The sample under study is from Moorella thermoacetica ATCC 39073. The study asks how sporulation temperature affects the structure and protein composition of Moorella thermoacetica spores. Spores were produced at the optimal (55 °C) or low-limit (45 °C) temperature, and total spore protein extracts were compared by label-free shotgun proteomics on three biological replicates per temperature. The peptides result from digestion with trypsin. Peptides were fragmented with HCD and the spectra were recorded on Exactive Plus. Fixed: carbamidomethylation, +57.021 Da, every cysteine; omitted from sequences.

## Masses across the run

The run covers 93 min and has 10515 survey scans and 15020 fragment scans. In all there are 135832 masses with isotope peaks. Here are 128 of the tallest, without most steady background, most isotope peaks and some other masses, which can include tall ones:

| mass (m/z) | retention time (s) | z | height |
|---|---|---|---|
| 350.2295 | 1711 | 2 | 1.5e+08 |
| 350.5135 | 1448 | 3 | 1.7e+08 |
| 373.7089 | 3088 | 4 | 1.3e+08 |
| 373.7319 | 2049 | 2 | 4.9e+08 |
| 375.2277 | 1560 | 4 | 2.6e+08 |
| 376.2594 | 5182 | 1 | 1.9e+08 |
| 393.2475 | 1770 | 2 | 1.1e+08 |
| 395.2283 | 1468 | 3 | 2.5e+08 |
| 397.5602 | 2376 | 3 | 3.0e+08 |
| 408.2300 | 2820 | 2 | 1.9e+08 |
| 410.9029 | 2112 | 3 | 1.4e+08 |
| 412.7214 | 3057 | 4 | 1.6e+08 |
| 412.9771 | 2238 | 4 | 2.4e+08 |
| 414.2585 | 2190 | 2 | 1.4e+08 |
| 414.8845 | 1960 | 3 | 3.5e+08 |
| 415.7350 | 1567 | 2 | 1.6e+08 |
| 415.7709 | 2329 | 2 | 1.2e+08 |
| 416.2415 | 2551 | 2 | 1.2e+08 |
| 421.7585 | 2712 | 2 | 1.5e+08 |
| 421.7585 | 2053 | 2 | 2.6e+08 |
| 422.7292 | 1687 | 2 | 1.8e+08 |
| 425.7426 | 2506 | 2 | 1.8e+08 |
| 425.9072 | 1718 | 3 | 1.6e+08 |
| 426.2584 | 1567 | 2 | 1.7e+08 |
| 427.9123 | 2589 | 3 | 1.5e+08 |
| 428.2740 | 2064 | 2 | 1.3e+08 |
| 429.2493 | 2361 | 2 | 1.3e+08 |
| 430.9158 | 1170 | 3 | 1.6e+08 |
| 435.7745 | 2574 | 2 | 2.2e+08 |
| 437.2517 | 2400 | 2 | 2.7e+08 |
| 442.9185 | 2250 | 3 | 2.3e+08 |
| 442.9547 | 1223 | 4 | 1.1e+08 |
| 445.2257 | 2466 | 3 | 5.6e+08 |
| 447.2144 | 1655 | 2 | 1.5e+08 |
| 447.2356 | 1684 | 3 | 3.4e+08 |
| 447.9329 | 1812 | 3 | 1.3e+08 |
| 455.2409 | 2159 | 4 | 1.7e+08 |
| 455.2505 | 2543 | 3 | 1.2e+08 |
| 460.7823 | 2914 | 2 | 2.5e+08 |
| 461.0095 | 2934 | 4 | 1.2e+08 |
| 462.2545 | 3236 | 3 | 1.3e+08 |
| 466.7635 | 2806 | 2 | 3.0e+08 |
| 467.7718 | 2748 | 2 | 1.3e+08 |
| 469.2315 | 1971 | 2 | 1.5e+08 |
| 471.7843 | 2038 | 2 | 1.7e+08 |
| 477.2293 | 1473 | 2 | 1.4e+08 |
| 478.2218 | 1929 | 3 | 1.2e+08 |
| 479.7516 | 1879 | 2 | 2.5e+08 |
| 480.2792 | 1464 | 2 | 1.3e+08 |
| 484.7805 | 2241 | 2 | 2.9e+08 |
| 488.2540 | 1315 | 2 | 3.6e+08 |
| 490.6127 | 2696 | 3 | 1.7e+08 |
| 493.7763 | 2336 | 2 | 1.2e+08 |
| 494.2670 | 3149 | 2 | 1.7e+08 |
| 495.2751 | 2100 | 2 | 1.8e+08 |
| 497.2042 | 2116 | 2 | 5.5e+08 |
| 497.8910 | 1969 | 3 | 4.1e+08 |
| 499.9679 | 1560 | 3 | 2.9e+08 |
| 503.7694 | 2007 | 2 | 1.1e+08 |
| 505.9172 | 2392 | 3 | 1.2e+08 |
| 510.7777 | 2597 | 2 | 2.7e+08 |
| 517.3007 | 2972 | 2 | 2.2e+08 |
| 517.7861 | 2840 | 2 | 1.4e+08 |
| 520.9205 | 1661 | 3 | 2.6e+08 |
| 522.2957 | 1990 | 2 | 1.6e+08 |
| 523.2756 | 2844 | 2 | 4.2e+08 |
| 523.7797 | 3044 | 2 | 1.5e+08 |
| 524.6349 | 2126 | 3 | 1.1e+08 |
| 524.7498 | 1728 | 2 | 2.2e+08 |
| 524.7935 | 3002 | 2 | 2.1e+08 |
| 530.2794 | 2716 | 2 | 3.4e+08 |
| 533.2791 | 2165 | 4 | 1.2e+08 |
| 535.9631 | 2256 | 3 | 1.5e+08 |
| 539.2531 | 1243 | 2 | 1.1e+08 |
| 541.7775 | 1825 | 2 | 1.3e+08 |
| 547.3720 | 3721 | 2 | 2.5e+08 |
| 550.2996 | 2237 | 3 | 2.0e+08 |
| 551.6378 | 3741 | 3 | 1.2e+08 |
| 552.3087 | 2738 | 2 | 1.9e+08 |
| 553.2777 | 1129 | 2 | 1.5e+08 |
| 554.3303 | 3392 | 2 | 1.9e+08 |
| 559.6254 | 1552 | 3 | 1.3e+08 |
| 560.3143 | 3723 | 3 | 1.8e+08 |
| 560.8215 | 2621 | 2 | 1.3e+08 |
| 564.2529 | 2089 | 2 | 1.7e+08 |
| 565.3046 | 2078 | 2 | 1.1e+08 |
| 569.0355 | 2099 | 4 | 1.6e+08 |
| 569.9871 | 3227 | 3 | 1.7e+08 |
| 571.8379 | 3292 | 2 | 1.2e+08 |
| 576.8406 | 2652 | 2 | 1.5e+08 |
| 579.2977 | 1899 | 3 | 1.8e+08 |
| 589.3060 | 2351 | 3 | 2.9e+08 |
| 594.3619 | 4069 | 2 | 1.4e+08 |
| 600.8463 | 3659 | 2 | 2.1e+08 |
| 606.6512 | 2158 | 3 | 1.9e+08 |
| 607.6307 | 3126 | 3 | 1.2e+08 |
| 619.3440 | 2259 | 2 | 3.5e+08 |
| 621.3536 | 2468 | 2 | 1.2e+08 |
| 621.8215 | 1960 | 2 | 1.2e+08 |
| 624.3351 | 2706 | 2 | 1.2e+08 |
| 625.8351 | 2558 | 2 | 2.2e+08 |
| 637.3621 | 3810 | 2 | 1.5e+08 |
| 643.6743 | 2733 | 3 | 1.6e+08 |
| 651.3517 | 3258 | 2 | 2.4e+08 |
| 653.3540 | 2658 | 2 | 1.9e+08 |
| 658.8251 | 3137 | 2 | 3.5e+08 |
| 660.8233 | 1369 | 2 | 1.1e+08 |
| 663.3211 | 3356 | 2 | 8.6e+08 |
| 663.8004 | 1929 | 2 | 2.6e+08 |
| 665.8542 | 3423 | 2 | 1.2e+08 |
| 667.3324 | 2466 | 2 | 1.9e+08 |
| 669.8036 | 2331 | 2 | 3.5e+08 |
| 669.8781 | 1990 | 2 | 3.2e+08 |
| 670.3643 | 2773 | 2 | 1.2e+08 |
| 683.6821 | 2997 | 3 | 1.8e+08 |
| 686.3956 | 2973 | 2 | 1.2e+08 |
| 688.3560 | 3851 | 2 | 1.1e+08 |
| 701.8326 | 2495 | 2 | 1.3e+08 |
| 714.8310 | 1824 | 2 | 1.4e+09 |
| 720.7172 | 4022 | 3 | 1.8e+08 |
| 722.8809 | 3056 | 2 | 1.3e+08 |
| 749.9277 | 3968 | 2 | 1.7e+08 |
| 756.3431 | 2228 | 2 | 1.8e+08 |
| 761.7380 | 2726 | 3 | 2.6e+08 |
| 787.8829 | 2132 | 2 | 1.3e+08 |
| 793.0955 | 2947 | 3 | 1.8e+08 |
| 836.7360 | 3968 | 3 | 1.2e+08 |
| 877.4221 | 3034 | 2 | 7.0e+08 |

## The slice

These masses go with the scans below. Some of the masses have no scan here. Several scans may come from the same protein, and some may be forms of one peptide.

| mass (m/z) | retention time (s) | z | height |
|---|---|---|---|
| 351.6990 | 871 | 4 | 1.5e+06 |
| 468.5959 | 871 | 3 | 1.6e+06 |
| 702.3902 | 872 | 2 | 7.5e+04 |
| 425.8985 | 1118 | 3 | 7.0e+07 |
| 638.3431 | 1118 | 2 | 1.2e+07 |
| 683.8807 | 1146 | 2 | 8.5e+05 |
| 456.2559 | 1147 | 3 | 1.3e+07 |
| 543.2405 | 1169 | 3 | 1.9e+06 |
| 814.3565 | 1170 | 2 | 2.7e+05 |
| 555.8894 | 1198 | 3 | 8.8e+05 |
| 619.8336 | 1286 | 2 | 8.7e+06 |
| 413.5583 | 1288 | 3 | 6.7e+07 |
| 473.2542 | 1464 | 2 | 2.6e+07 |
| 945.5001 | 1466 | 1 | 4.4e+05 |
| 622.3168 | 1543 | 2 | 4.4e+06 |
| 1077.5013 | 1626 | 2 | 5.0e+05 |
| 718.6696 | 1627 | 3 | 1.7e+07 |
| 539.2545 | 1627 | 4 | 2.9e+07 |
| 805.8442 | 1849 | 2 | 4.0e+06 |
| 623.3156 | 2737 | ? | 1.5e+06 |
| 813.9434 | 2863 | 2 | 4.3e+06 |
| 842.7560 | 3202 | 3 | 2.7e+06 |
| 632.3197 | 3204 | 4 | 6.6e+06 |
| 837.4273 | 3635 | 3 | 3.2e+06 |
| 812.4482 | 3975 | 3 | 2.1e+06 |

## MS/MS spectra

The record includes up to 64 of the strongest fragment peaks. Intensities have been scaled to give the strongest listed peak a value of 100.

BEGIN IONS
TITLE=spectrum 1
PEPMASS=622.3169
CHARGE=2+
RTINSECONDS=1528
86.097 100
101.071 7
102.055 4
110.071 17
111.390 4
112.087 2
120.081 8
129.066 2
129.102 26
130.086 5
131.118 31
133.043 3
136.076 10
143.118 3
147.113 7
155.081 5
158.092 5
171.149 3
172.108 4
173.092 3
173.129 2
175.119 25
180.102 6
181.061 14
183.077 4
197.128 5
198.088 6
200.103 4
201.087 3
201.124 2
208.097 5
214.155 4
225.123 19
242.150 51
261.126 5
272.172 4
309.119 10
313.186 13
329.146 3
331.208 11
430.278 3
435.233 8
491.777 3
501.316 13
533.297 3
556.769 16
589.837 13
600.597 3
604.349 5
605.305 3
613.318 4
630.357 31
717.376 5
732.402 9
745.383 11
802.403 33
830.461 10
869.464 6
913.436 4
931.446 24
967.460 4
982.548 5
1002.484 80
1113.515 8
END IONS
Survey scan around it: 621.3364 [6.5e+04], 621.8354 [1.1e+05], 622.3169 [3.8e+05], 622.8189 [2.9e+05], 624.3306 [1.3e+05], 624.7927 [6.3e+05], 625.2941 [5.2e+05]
Matched peaks: y1 +R at 175.119; y3 +GV at 331.208; y4 +V at 430.278; y5 +A at 501.316; y6 +E at 630.357; y7 +D at 745.383; y8 +G at 802.403; y9 +E at 931.446; y10 +A at 1002.484; b2 +IQ at 242.150; b3 +A at 313.186; y1-NH3 at 158.092; y11-NH3 at 1113.515; y11-H2O++ at 556.769; b2-NH3 at 225.123; a2 at 214.155; QA-CO internal at 172.108; AE-CO internal at 173.092; AE-H2O internal at 183.077; QA internal at 200.103; AE internal at 201.087; QAE internal at 329.146; imm L/I at 86.097; imm Q at 101.071; imm E at 102.055; imm R-NH3 at 112.087
Ranking: {"IQAEGDEAVGVR": 0.99}

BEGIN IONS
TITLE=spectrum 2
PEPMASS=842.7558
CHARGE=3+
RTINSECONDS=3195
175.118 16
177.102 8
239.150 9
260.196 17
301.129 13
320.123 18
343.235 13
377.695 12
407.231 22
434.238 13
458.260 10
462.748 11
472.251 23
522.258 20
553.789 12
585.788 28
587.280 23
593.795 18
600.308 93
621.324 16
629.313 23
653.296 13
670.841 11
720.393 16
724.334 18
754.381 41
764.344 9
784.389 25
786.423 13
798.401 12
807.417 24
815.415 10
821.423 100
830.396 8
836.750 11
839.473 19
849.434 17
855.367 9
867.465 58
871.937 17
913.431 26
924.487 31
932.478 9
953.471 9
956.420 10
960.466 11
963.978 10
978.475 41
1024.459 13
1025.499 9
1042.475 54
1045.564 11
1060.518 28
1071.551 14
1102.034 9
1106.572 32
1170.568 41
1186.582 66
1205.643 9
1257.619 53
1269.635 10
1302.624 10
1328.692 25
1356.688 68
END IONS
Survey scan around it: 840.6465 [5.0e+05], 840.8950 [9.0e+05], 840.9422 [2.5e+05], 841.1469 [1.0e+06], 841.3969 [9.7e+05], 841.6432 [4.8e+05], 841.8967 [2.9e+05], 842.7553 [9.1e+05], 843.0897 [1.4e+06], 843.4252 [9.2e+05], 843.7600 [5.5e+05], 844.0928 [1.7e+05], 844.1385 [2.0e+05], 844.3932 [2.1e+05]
Matched peaks: y2 +IK at 260.196; y3 +M[Oxidation] at 407.231; y4 +D at 522.258; y5 +V at 621.324; y6 +Y at 784.389; y7 +E at 913.431; y8 +E at 1042.475; y9 +K at 1170.568; y9++ at 585.788; y10 +V at 1269.635; y11++ +A at 670.841; y14++ +GFD at 830.396; y17++ +PGI at 963.978; b4 at 472.251; b5 +Q at 600.308; b7 +PG at 754.381; b7++ at 377.695; b8 +I at 867.465; b8++ at 434.238; b9 +G at 924.487; b9++ at 462.748; b10 +F at 1071.551; b11 +D at 1186.582; b11++ at 593.795; b12 +A at 1257.619; b12++ at 629.313; b13 +V at 1356.688; b15++ +KE at 807.417; b16++ +E at 871.937; b17++ +Y at 953.471; b19++ +VD at 1060.518; y3-CH4SO at 343.235; y4-CH4SO at 458.260; y6-CH4SO at 720.393; y7-CH4SO at 849.434; y8-CH4SO at 978.475; y8-H2O at 1024.459; y9-CH4SO at 1106.572; y9-CH4SO++ at 553.789; y10-CH4SO at 1205.643; y14-CH4SO++ at 798.401; b2-NH3 at 239.150; a8 at 839.473; a13 at 1328.692; precursor-CH4SO+++ at 821.423; precursor-H2O+++ at 836.750; GFD internal at 320.123; PGIGFD internal at 587.280
Ranking: {"VRSEQPGIGFDAVKEEYVDM[Oxidation]IK": 0.99}

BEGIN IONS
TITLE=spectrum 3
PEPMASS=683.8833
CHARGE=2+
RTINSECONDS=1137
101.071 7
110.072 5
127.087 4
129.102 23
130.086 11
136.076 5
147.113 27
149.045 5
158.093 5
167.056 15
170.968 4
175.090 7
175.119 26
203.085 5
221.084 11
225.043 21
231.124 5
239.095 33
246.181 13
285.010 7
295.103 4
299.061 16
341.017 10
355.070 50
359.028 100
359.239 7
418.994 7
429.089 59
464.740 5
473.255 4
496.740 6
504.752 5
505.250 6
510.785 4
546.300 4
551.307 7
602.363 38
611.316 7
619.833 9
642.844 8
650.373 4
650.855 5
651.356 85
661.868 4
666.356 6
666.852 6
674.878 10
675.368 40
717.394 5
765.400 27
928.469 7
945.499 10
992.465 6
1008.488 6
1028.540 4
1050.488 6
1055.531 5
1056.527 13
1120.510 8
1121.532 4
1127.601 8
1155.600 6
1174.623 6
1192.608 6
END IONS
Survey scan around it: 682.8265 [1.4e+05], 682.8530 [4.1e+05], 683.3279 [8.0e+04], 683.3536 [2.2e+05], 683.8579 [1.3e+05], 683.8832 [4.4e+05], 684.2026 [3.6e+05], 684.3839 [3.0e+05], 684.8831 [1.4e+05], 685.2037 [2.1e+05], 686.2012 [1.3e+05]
Matched peaks: y1 +R at 175.119; y6 at 602.363; y7 +D at 717.394; y9 +VE at 945.499; y9++ at 473.255; y10++ +R at 551.307; y11++ +H at 619.833; b5 at 650.373; b6 +D at 765.400; b9++ +ALA at 510.785; b10++ +A at 546.300; y1-NH3 at 158.093; y9-NH3 at 928.469; y9-NH3++ at 464.740; y11-NH3++ at 611.316; b11-H2O at 1174.623; precursor-H2O++ at 674.878; precursor-NH3++ at 675.368; imm H at 110.072
Ranking: {"KHRVEDALAATR": 0.99}

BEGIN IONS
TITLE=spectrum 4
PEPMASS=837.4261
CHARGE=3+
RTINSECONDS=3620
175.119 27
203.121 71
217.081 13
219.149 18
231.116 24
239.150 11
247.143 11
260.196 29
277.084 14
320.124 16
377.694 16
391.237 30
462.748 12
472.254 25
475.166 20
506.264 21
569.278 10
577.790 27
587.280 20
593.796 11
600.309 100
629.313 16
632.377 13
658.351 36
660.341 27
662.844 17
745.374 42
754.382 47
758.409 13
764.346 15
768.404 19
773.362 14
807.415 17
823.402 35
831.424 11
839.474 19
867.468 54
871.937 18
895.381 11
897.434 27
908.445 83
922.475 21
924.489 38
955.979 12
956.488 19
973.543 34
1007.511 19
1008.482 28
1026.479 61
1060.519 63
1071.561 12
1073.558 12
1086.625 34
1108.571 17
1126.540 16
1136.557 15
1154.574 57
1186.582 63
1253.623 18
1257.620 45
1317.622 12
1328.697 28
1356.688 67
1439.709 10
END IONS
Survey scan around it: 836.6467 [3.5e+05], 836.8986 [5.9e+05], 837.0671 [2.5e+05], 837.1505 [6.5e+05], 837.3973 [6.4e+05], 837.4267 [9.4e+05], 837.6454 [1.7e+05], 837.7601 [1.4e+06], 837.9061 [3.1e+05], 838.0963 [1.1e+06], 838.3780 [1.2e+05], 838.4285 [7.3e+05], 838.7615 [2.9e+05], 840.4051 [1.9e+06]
Relative to scan 2, the neutral mass is about 15.99 Da lighter. The peaks in common include scan 2's b11++, b12, b12++, b13, b15++, b16++, b19++ and y2. Shifted by that mass: scan 2's y3 to 391.237, y4 to 506.264, y7 to 897.434, y8 to 1026.479, y9 to 1154.574.
Matched peaks: y2 +IK at 260.196; y3 +M at 391.237; y4 +D at 506.264; y7 +EYV at 897.434; y8 +E at 1026.479; y9 +K at 1154.574; y9++ at 577.790; y11++ +AV at 662.844; y12 +D at 1439.709; y17++ at 955.979; b4 at 472.254; b5 +Q at 600.309; b7 +PG at 754.382; b7++ at 377.694; b8 +I at 867.468; b9 +G at 924.489; b9++ at 462.748; b10 +F at 1071.561; b11 +D at 1186.582; b11++ at 593.796; b12 +A at 1257.620; b12++ at 629.313; b13 +V at 1356.688; b15++ +KE at 807.415; b16++ +E at 871.937; b19++ +YVD at 1060.519; y9-H2O at 1136.557; y9-NH3++ at 569.278; b2-NH3 at 239.150; a8 at 839.474; a13 at 1328.697; precursor-H2O+++ at 831.424; SE internal at 217.081; GFD internal at 320.124; PGIGFD internal at 587.280; y17++ isotope at 956.488
Ranking: {"VRSEQPGIGFDAVKEEYVDMIK": 0.99}

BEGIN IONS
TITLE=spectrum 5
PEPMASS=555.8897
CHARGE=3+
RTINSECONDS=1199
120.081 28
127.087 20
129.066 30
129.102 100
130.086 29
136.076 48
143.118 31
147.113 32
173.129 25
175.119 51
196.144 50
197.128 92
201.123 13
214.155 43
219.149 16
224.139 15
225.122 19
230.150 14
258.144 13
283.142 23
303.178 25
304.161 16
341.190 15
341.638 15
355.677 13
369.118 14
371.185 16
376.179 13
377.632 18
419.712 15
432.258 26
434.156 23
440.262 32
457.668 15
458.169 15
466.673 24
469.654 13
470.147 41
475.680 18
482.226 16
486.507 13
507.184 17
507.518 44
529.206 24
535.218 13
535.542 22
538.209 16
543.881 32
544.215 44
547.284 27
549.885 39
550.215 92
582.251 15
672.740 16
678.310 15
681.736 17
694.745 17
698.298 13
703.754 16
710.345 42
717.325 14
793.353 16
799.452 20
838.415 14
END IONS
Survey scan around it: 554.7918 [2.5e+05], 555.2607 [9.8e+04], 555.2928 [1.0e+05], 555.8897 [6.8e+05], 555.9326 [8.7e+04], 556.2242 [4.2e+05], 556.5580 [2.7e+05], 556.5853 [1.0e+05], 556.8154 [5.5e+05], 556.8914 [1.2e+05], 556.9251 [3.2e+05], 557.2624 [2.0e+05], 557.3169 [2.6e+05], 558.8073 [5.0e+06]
Matched peaks: y1 +K at 147.113; y3 +RE at 432.258; y4 +D at 547.284; y5 +Y at 710.345; y5++ at 355.677; y1-H2O at 129.102; y1-NH3 at 130.086; y2-H2O at 258.144; y11-H2O++ at 703.754; b2-H2O at 224.139; b2-NH3 at 225.122; b4-H2O at 482.226; a2 at 214.155; precursor-H2O+++ at 549.885; precursor-NH3+++ at 550.215; imm Y at 136.076
Ranking: {"QIEETDSDYDREK with a calcium ion in place of two protons (+37.947 Da) (unlocalised)": 0.40, "anything else": 0.60}

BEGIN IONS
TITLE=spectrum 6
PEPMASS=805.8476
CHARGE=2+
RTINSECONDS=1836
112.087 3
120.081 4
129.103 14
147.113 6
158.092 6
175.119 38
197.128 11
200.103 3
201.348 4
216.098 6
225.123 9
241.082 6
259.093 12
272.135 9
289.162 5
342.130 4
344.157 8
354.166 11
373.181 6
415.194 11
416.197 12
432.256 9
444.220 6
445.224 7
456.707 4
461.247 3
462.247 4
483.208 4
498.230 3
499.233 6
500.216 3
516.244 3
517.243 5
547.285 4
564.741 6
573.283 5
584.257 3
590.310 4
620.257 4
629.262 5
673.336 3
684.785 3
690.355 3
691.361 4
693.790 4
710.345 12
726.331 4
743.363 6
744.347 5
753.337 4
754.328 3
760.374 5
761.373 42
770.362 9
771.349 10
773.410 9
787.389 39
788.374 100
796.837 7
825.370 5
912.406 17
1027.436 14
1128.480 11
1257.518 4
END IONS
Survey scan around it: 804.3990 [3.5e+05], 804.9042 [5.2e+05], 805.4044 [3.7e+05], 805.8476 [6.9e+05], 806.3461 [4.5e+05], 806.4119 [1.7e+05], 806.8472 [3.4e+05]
Matched peaks: y1 +K at 147.113; y3 +RE at 432.256; y4 +D at 547.285; y5 +Y at 710.345; y6 +D at 825.370; y7 +S at 912.406; y7++ at 456.707; y8 +D at 1027.436; y9 +T at 1128.480; y9++ at 564.741; y10 +E at 1257.518; y10++ at 629.262; y11++ +E at 693.790; b2 +[Gln->pyro-Glu]-QI at 225.123; b3 +E at 354.166; b4 +E at 483.208; b5 +T at 584.257; y1-H2O at 129.103; y10-H2O++ at 620.257; y11-H2O++ at 684.785; a2 at 197.128; precursor-H2O++ at 796.837; imm R-NH3 at 112.087
Ranking: {"[Gln->pyro-Glu]-QIEETDSDYDREK": 0.99}

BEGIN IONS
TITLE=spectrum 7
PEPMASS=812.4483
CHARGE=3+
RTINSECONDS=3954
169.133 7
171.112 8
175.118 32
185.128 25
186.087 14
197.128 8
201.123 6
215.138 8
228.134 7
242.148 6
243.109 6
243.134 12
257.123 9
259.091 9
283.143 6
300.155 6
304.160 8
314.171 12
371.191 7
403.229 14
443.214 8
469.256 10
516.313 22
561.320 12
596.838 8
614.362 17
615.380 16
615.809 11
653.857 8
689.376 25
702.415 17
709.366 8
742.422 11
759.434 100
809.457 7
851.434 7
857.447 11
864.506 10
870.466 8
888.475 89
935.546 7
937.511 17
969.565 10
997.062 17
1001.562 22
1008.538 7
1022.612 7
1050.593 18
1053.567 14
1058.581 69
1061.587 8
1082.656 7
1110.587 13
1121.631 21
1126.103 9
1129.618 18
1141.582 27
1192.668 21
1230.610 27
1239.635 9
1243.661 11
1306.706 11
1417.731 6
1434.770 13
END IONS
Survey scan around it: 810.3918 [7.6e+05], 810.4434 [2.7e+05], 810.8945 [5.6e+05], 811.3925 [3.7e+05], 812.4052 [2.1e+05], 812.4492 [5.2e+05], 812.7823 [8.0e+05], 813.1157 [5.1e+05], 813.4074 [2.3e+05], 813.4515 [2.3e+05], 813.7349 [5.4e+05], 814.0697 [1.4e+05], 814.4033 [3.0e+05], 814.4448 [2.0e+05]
Matched peaks: y1 +R at 175.118; y2 +E at 304.160; y3 +V at 403.229; y4 +I at 516.313; y5 +V at 615.380; y6 +S at 702.415; y7 +G at 759.434; y8 +E at 888.475; y9 +L at 1001.562; y10 +G at 1058.581; y11 +A at 1129.618; y12 +N at 1243.661; y19++ at 997.062; y20++ +E at 1061.587; y21++ +E at 1126.103; b2 +AL at 185.128; b3 +E at 314.171; b4 +E at 443.214; b7 +PLR at 809.457; b8 +Q at 937.511; b8++ at 469.256; b9 +I at 1050.593; b10 +A at 1121.631; b10++ at 561.320; b11 +A at 1192.668; b11++ at 596.838; b12 +N at 1306.706; b12++ at 653.857; b13++ +A at 689.376; b14 +G at 1434.770; y8-H2O at 870.466; b14-NH3 at 1417.731; b20-NH3++ at 1008.538; GL internal at 171.112; AN internal at 186.087; LE-CO internal at 215.138; QI internal at 242.148; NAG internal at 243.109; LE internal at 243.134; AAN internal at 257.123; EE internal at 259.091; GLE internal at 300.155; AGLE internal at 371.191
Ranking: {"ALEEPLRQIAANAGLEGSVIVER": 0.99}

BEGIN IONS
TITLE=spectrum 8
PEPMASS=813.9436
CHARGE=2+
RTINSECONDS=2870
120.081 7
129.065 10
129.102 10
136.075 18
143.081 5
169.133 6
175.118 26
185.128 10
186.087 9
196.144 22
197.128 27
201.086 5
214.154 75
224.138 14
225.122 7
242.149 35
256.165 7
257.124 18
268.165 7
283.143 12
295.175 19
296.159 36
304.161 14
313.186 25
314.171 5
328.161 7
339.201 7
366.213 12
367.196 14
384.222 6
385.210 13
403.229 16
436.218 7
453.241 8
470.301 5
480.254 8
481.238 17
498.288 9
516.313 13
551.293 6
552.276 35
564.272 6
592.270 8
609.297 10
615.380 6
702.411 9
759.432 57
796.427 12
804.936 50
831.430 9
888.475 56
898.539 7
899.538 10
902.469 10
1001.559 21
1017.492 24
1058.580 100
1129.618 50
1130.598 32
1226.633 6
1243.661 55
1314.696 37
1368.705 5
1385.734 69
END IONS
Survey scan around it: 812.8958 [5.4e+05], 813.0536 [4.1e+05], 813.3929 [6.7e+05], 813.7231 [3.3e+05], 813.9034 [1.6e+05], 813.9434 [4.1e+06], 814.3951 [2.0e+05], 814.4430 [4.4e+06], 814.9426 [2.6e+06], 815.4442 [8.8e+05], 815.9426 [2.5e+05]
Compared with scan 7, this peptide measures about 808.45 Da lighter. Shared peaks include that scan's y5, y6, y7, y8, y9, y10, y11 and y12. Moved by the same mass: that scan's b9 to 242.149 (b2 here), b10 to 313.186 (b3 here), b11 to 384.222 (b4 here).
Matched peaks: y1 +R at 175.118; y2 +E at 304.161; y3 +V at 403.229; y4 +I at 516.313; y5 +V at 615.380; y6 +S at 702.411; y7 +G at 759.432; y8 +E at 888.475; y9 +L at 1001.559; y10 +G at 1058.580; y11 +A at 1129.618; y12 +N at 1243.661; y13 +A at 1314.696; y14 +A at 1385.734; b2 +QI at 242.149; b3 +A at 313.186; b4 +A at 384.222; y12-NH3 at 1226.633; y14-NH3 at 1368.705; b2-H2O at 224.138; b2-NH3 at 225.122; b3-H2O at 295.175; b3-NH3 at 296.159; b4-H2O at 366.213; b4-NH3 at 367.196; b5-H2O at 480.254; b5-NH3 at 481.238; b6-H2O at 551.293; b6-NH3 at 552.276; b7-NH3 at 609.297; a2 at 214.154; precursor-H2O++ at 804.936; AG internal at 129.065; AA internal at 143.081; AN internal at 186.087; AAN internal at 257.124; AANA internal at 328.161
Ranking: {"QIAANAGLEGSVIVER": 0.99}
Another precursor seems to contribute: LAAELIDAANNTGGAVK (2+), giving b2 at 185.128; b3 at 256.165; b4 at 385.210; b5 at 498.288; y9 at 831.430; y10 at 902.469; y11 at 1017.492

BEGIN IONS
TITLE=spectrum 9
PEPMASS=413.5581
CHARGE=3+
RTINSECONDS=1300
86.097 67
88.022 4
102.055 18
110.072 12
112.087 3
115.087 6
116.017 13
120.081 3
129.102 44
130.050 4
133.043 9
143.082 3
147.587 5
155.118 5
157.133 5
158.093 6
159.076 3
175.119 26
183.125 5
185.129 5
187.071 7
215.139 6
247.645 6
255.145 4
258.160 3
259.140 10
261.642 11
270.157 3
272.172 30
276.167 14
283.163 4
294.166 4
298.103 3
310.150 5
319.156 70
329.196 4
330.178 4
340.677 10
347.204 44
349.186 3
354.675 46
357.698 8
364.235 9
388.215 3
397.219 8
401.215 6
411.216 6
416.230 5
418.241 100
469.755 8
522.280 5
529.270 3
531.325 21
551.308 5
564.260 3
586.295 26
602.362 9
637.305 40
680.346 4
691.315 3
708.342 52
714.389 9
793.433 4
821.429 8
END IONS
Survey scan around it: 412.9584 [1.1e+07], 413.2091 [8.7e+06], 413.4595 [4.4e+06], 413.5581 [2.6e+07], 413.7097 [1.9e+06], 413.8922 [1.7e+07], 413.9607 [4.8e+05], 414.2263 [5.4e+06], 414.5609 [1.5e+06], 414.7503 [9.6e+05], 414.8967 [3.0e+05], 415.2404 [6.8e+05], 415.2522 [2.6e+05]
Compared with scan 3, this peptide measures about 128.10 Da lighter. The peaks in common include scan 3's y1, y6 and y10++. Moved by the same mass: scan 3's b5 to 522.280 (b4 here), b6 to 637.305 (b5 here).
Matched peaks: y1 +R at 175.119; y2 +T at 276.167; y3 +A at 347.204; y4 +A at 418.241; y5 +L at 531.325; y6 +A at 602.362; y10++ at 551.308; b2 +HR at 294.166; b2++ at 147.587; b4 +VE at 522.280; b4++ at 261.642; b5 +D at 637.305; b5++ at 319.156; b6 +A at 708.342; b6++ at 354.675; b7 +L at 821.429; b7++ at 411.216; y1-NH3 at 158.093; y2-H2O at 258.160; y2-NH3 at 259.140; y3-H2O at 329.196; y3-NH3 at 330.178; y4-NH3 at 401.215; b5-H2O++ at 310.150; b6-NH3 at 691.315; a6 at 680.346; a7 at 793.433; AA-CO internal at 115.087; AA internal at 143.082; AL-CO internal at 157.133; DA-CO internal at 159.076; AL internal at 185.129; DA internal at 187.071; imm L/I at 86.097; imm E at 102.055; imm H at 110.072; imm R-NH3 at 112.087
Ranking: {"HRVEDALAATR": 0.99}

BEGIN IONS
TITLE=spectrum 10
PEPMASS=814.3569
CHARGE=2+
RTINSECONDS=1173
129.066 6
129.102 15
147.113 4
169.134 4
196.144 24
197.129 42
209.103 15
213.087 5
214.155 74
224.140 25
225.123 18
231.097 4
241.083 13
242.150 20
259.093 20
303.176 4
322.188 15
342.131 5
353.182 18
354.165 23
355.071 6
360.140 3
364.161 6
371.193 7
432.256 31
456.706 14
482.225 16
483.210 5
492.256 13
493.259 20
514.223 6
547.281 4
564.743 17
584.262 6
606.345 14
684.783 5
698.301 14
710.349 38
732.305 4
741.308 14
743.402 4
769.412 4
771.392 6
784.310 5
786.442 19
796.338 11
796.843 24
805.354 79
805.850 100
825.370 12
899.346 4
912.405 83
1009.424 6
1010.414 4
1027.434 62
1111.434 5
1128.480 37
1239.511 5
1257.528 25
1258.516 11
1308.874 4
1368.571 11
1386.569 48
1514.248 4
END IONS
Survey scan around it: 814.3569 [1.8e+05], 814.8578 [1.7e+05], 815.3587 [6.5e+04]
Against scan 6, the neutral mass is about 17.02 Da heavier. Recurring here: that scan's y5, y6, y7, y7++, y8, y9, y9++ and y10. Moved by the same mass: scan 6's b3 to 371.193.
Matched peaks: y1 +K at 147.113; y3 +RE at 432.256; y4 +D at 547.281; y5 +Y at 710.349; y6 +D at 825.370; y7 +S at 912.405; y7++ at 456.706; y8 +D at 1027.434; y8++ at 514.223; y9 +T at 1128.480; y9++ at 564.743; y10 +E at 1257.528; y11 +E at 1386.569; b2 +QI at 242.150; b3 +E at 371.193; b12++ at 741.308; y1-H2O at 129.102; y8-H2O at 1009.424; y8-NH3 at 1010.414; y10-H2O at 1239.511; y11-H2O at 1368.571; y11-H2O++ at 684.783; b2-H2O at 224.140; b2-NH3 at 225.123; b3-H2O at 353.182; b3-NH3 at 354.165; b4-H2O at 482.225; b4-NH3 at 483.210; b5-NH3 at 584.262; b6-H2O at 698.301; b12-H2O++ at 732.305; a2 at 214.155; precursor-H2O++ at 805.354; precursor-NH3++ at 805.850; ET-H2O internal at 213.087; ET internal at 231.097; EE-H2O internal at 241.083; EE internal at 259.093; EET-H2O internal at 342.131; EET internal at 360.140
Ranking: {"QIEETDSDYDREK": 0.99}

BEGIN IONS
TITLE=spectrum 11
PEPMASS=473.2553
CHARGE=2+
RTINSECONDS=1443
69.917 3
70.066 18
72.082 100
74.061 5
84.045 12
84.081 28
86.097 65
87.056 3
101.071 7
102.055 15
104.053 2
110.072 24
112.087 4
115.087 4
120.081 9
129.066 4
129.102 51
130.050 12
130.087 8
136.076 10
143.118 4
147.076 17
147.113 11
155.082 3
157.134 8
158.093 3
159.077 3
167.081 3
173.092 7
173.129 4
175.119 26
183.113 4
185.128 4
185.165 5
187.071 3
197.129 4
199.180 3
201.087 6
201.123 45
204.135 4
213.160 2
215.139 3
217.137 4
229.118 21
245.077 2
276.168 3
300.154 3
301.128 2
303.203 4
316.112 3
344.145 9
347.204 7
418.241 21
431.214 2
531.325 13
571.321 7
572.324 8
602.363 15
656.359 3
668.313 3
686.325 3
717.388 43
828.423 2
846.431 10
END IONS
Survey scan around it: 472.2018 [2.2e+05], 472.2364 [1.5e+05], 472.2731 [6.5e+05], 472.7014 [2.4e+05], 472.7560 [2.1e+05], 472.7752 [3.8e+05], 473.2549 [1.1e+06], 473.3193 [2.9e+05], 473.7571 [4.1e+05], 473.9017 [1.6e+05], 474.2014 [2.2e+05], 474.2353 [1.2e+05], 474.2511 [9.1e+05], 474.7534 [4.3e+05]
Against scan 9, this peptide measures about 293.16 Da lighter. Shared peaks include scan 9's y1, y2, y3, y4, y5 and y6. Shifted by that mass: that scan's b4 to 229.118 (b2 here), b5 to 344.145 (b3 here).
Matched peaks: y1 +R at 175.119; y2 +T at 276.168; y3 +A at 347.204; y4 +A at 418.241; y5 +L at 531.325; y6 +A at 602.363; y7 +D at 717.388; y8 +E at 846.431; b2 +VE at 229.118; b3 +D at 344.145; y1-NH3 at 158.093; y8-H2O at 828.423; a2 at 201.123; AT-H2O internal at 155.082; AL-CO internal at 157.134; DA-CO internal at 159.077; AT internal at 173.092; AL internal at 185.128; DA internal at 187.071; ED internal at 245.077; DAL internal at 300.154; EDA internal at 316.112; imm V at 72.082; imm T at 74.061; imm E-H2O at 84.045; imm L/I at 86.097; imm E at 102.055; imm R-NH3 at 112.087
Ranking: {"VEDALAATR": 0.99}

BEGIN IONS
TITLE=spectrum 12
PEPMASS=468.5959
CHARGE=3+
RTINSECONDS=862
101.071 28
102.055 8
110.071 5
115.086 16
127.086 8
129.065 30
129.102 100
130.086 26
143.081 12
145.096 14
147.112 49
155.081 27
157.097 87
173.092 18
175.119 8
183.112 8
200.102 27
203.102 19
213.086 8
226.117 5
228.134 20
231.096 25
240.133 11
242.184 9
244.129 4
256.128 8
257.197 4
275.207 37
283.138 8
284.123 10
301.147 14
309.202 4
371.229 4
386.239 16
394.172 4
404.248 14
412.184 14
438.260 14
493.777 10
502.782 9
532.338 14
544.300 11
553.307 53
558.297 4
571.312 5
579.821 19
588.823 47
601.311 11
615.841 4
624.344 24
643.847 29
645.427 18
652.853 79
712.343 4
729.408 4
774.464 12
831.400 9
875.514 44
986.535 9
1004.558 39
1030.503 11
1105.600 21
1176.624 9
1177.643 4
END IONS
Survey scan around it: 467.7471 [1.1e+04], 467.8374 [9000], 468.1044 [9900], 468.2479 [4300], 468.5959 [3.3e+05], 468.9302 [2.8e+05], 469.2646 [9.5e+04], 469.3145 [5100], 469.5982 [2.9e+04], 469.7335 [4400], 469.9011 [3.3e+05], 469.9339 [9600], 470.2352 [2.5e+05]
Matched peaks: y1 +K at 147.112; y2 +K at 275.207; y3 +E at 404.248; y4 +K at 532.338; y5 +L at 645.427; y6 +E at 774.464; y7 +T at 875.514; y7++ at 438.260; y8 +E at 1004.558; y8++ at 502.782; y9 +T at 1105.600; y9++ at 553.307; y10++ +A at 588.823; y11++ +A at 624.344; y12++ +G at 652.853; b2 +VG at 157.097; b3 +A at 228.134; y1-NH3 at 130.086; y2-H2O at 257.197; y3-H2O at 386.239; y8-H2O at 986.535; y8-H2O++ at 493.777; y9-H2O++ at 544.300; y10-H2O++ at 579.821; y12-H2O++ at 643.847; a2 at 129.102; GA-CO internal at 101.071; AA-CO internal at 115.086; GA internal at 129.065; AA internal at 143.081; AT-CO internal at 145.096; AT-H2O internal at 155.081; AT internal at 173.092; GAA internal at 200.102; TE-CO internal at 203.102; TE-H2O internal at 213.086; AAT-H2O internal at 226.117; TE internal at 231.096; LK internal at 242.184; AAT internal at 244.129; GAAT internal at 301.147; ELK internal at 371.229; imm E at 102.055
Ranking: {"VGAATETELKEKK": 0.99}

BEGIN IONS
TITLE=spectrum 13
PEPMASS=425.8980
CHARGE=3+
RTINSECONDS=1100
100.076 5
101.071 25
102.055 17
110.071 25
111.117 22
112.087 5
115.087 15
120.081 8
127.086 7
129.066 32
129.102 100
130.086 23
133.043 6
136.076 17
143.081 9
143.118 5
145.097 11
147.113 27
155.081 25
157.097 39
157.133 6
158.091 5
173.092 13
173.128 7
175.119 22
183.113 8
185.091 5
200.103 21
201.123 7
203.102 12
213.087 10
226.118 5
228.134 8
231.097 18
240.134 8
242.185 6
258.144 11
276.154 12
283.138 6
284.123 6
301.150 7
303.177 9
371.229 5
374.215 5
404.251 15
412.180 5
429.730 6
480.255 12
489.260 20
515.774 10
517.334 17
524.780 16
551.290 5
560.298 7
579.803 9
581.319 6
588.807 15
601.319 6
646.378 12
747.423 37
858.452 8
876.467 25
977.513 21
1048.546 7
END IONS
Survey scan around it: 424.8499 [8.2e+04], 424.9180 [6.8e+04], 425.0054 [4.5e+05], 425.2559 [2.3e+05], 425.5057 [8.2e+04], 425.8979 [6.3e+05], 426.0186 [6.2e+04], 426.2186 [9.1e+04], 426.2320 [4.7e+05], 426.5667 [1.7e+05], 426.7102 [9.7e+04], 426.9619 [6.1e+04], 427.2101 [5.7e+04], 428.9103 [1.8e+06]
Compared with scan 12, this peptide measures about 128.09 Da lighter. Recurring here: that scan's b2, b3 and y1. Moved by the same mass: scan 12's y3 to 276.154 (y2 here), y4 to 404.251 (y3 here), y5 to 517.334 (y4 here), y6 to 646.378 (y5 here), y7 to 747.423 (y6 here).
Matched peaks: y1 +K at 147.113; y2 +E at 276.154; y3 +K at 404.251; y4 +L at 517.334; y5 +E at 646.378; y6 +T at 747.423; y6++ at 374.215; y7 +E at 876.467; y8 +T at 977.513; y8++ at 489.260; y9 +A at 1048.546; y9++ at 524.780; y10++ +A at 560.298; y11++ +G at 588.807; b2 +VG at 157.097; b3 +A at 228.134; y1-NH3 at 130.086; y2-H2O at 258.144; y7-H2O at 858.452; y7-H2O++ at 429.730; y8-H2O++ at 480.255; y9-H2O++ at 515.774; y10-H2O++ at 551.290; y11-H2O++ at 579.803; a2 at 129.102; GA-CO internal at 101.071; AA-CO internal at 115.087; GA internal at 129.066; AA internal at 143.081; AT-CO internal at 145.097; AT-H2O internal at 155.081; AT internal at 173.092; GAA internal at 200.103; TE-CO internal at 203.102; TE-H2O internal at 213.087; TE internal at 231.097; LK internal at 242.185; GAAT internal at 301.150; ELK internal at 371.229; imm E at 102.055
Ranking: {"VGAATETELKEK": 0.99}

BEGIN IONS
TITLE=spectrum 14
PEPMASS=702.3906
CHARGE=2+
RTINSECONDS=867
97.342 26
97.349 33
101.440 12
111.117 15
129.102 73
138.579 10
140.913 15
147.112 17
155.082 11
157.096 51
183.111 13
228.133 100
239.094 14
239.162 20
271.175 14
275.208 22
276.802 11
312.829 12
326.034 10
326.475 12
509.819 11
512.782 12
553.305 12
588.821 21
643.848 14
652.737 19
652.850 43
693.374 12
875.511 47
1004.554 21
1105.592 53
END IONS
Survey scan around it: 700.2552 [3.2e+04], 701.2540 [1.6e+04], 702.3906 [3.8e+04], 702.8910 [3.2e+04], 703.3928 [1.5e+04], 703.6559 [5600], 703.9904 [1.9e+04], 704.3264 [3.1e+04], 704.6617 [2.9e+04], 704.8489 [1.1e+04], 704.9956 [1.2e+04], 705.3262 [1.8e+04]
The same neutral mass as scan 12, at another charge and at about the same time. Shared peaks include scan 12's y1, y2, y7, y8, y9, y9++, y10++ and y12++.
Matched peaks: y1 +K at 147.112; y2 +K at 275.208; y7 at 875.511; y8 +E at 1004.554; y9 +T at 1105.592; y9++ at 553.305; y10++ +A at 588.821; y12++ +GA at 652.850; b2 +VG at 157.096; b3 +A at 228.133; y12-H2O++ at 643.848; a2 at 129.102; precursor-H2O++ at 693.374
Ranking: {"VGAATETELKEKK": 0.99}

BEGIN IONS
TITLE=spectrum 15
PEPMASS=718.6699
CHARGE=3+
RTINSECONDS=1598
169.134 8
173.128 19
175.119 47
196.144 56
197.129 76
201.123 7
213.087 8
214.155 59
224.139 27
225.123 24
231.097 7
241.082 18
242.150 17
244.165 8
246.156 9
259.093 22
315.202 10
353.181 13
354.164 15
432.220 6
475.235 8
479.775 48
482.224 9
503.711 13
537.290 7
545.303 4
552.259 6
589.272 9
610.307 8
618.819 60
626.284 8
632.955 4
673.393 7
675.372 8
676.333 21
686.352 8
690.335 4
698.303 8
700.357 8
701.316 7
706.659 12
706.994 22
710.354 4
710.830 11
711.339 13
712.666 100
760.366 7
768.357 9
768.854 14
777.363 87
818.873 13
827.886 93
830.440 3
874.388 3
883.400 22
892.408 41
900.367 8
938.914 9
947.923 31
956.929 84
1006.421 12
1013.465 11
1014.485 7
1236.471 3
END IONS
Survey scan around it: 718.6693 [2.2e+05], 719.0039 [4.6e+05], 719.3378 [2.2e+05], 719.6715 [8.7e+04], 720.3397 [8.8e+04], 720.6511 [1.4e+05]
Relative to scan 10, the neutral mass is about 526.29 Da heavier. Recurring here: that scan's b2. Shifted by that mass, divided by the ion's charge: that scan's y1 to 673.393 (y5 here), y8++ to 777.363 (y12++ here), y9++ to 827.886 (y13++ here).
Matched peaks: y1 +R at 175.119; y3 +QE at 432.220; y4 +L at 545.303; y5 +K at 673.393; y7++ +RE at 479.775; y8++ +D at 537.290; y9++ +Y at 618.819; y10++ +D at 676.333; y12++ +DS at 777.363; y13++ +T at 827.886; y14++ +E at 892.408; y15++ +E at 956.929; y16++ +I at 1013.465; b2 +QI at 242.150; y9-NH3++ at 610.307; y11-NH3++ at 711.339; y12-H2O++ at 768.357; y12-NH3++ at 768.854; y14-H2O++ at 883.400; y15-H2O++ at 947.923; b2-H2O at 224.139; b2-NH3 at 225.123; b3-H2O at 353.181; b3-NH3 at 354.164; b4-H2O at 482.224; b6-H2O at 698.303; a2 at 214.155; precursor-H2O+++ at 712.666; ET-H2O internal at 213.087; ET internal at 231.097; EE-H2O internal at 241.082; EE internal at 259.093
Ranking: {"QIEETDSDYDREKLQER": 0.99}

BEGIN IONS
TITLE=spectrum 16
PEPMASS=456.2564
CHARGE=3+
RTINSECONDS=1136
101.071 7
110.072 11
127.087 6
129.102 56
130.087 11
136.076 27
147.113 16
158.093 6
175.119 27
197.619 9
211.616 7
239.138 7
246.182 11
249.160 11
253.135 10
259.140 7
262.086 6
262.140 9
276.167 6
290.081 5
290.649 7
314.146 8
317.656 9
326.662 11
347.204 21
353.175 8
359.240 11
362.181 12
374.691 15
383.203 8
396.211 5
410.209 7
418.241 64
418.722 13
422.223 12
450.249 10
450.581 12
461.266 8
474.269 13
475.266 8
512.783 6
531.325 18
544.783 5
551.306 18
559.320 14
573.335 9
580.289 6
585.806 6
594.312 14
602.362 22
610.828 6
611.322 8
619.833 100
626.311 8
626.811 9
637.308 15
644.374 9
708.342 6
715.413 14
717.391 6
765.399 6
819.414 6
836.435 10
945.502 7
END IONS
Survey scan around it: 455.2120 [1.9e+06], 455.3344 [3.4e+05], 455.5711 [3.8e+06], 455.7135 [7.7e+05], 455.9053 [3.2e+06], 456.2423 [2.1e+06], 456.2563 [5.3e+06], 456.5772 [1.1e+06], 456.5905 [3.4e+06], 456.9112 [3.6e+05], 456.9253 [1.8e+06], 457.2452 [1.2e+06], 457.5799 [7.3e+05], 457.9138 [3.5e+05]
Same neutral mass as scan 3, in a different charge state and at about the same time. Recurring here: scan 3's b6, y1, y6, y7, y9, y10++ and y11++.
Matched peaks: y1 +R at 175.119; y2 +T at 276.167; y3 +A at 347.204; y4 +A at 418.241; y5 +L at 531.325; y6 +A at 602.362; y7 +D at 717.391; y9 +VE at 945.502; y10++ +R at 551.306; y11++ +H at 619.833; b6 at 765.399; b6++ at 383.203; b7 +A at 836.435; b7++ at 418.722; b8++ +L at 475.266; y1-NH3 at 158.093; y2-NH3 at 259.140; y11-H2O++ at 610.828; y11-NH3++ at 611.322; b6-NH3++ at 374.691; b7-NH3 at 819.414; b7-NH3++ at 410.209; precursor-H2O+++ at 450.249; precursor-NH3+++ at 450.581; imm H at 110.072
Ranking: {"KHRVEDALAATR": 0.99}

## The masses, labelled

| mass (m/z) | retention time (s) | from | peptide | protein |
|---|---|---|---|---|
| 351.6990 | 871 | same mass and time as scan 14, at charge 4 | VGAATETELKEKK | groEL1 |
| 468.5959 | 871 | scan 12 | VGAATETELKEKK | groEL1 |
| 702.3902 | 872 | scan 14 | VGAATETELKEKK | groEL1 |
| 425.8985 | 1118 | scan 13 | VGAATETELKEK | groEL1 |
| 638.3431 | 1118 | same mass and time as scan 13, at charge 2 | VGAATETELKEK | groEL1 |
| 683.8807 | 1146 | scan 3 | KHRVEDALAATR | groEL1 |
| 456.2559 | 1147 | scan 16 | KHRVEDALAATR | groEL1 |
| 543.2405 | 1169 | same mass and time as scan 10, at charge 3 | QIEETDSDYDREK | groEL1 |
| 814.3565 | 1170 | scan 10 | QIEETDSDYDREK | groEL1 |
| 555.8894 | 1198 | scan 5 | QIEETDSDYDREK with a calcium ion in place of two protons (+37.947 Da); the site is not settled (only a guess) | groEL1, if the peptide is right |
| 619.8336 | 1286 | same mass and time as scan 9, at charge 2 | HRVEDALAATR | groEL1 |
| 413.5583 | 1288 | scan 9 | HRVEDALAATR | groEL1 |
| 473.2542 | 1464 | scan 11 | VEDALAATR | groEL1 |
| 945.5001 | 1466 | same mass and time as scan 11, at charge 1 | VEDALAATR | groEL1 |
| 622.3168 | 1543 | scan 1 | IQAEGDEAVGVR | groEL1 |
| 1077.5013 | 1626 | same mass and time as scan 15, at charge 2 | QIEETDSDYDREKLQER | groEL1 |
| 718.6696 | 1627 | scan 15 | QIEETDSDYDREKLQER | groEL1 |
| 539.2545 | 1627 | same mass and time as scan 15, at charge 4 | QIEETDSDYDREKLQER | groEL1 |
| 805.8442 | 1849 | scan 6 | [Gln->pyro-Glu]-QIEETDSDYDREK | groEL1 |
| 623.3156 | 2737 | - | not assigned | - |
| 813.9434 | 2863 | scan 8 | QIAANAGLEGSVIVER | groEL1 |
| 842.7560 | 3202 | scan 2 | VRSEQPGIGFDAVKEEYVDM[Oxidation]IK | groEL1 |
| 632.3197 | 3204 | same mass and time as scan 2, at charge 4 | VRSEQPGIGFDAVKEEYVDM[Oxidation]IK | groEL1 |
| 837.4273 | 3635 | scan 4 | VRSEQPGIGFDAVKEEYVDMIK | groEL1 |
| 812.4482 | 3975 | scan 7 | ALEEPLRQIAANAGLEGSVIVER | groEL1 |

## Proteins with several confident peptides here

- Scans 1, 2, 3, 4, 6, 7, 8, 9, 10, 11, 12, 13, 14, 15 and 16: 11 peptides of Chaperonin GroEL 1 (groEL1, Q2RL13). These scans cover residues 351-367, 380-403, 428-439 and 444-488 of its 539 residues. Scan 5 may belong here too.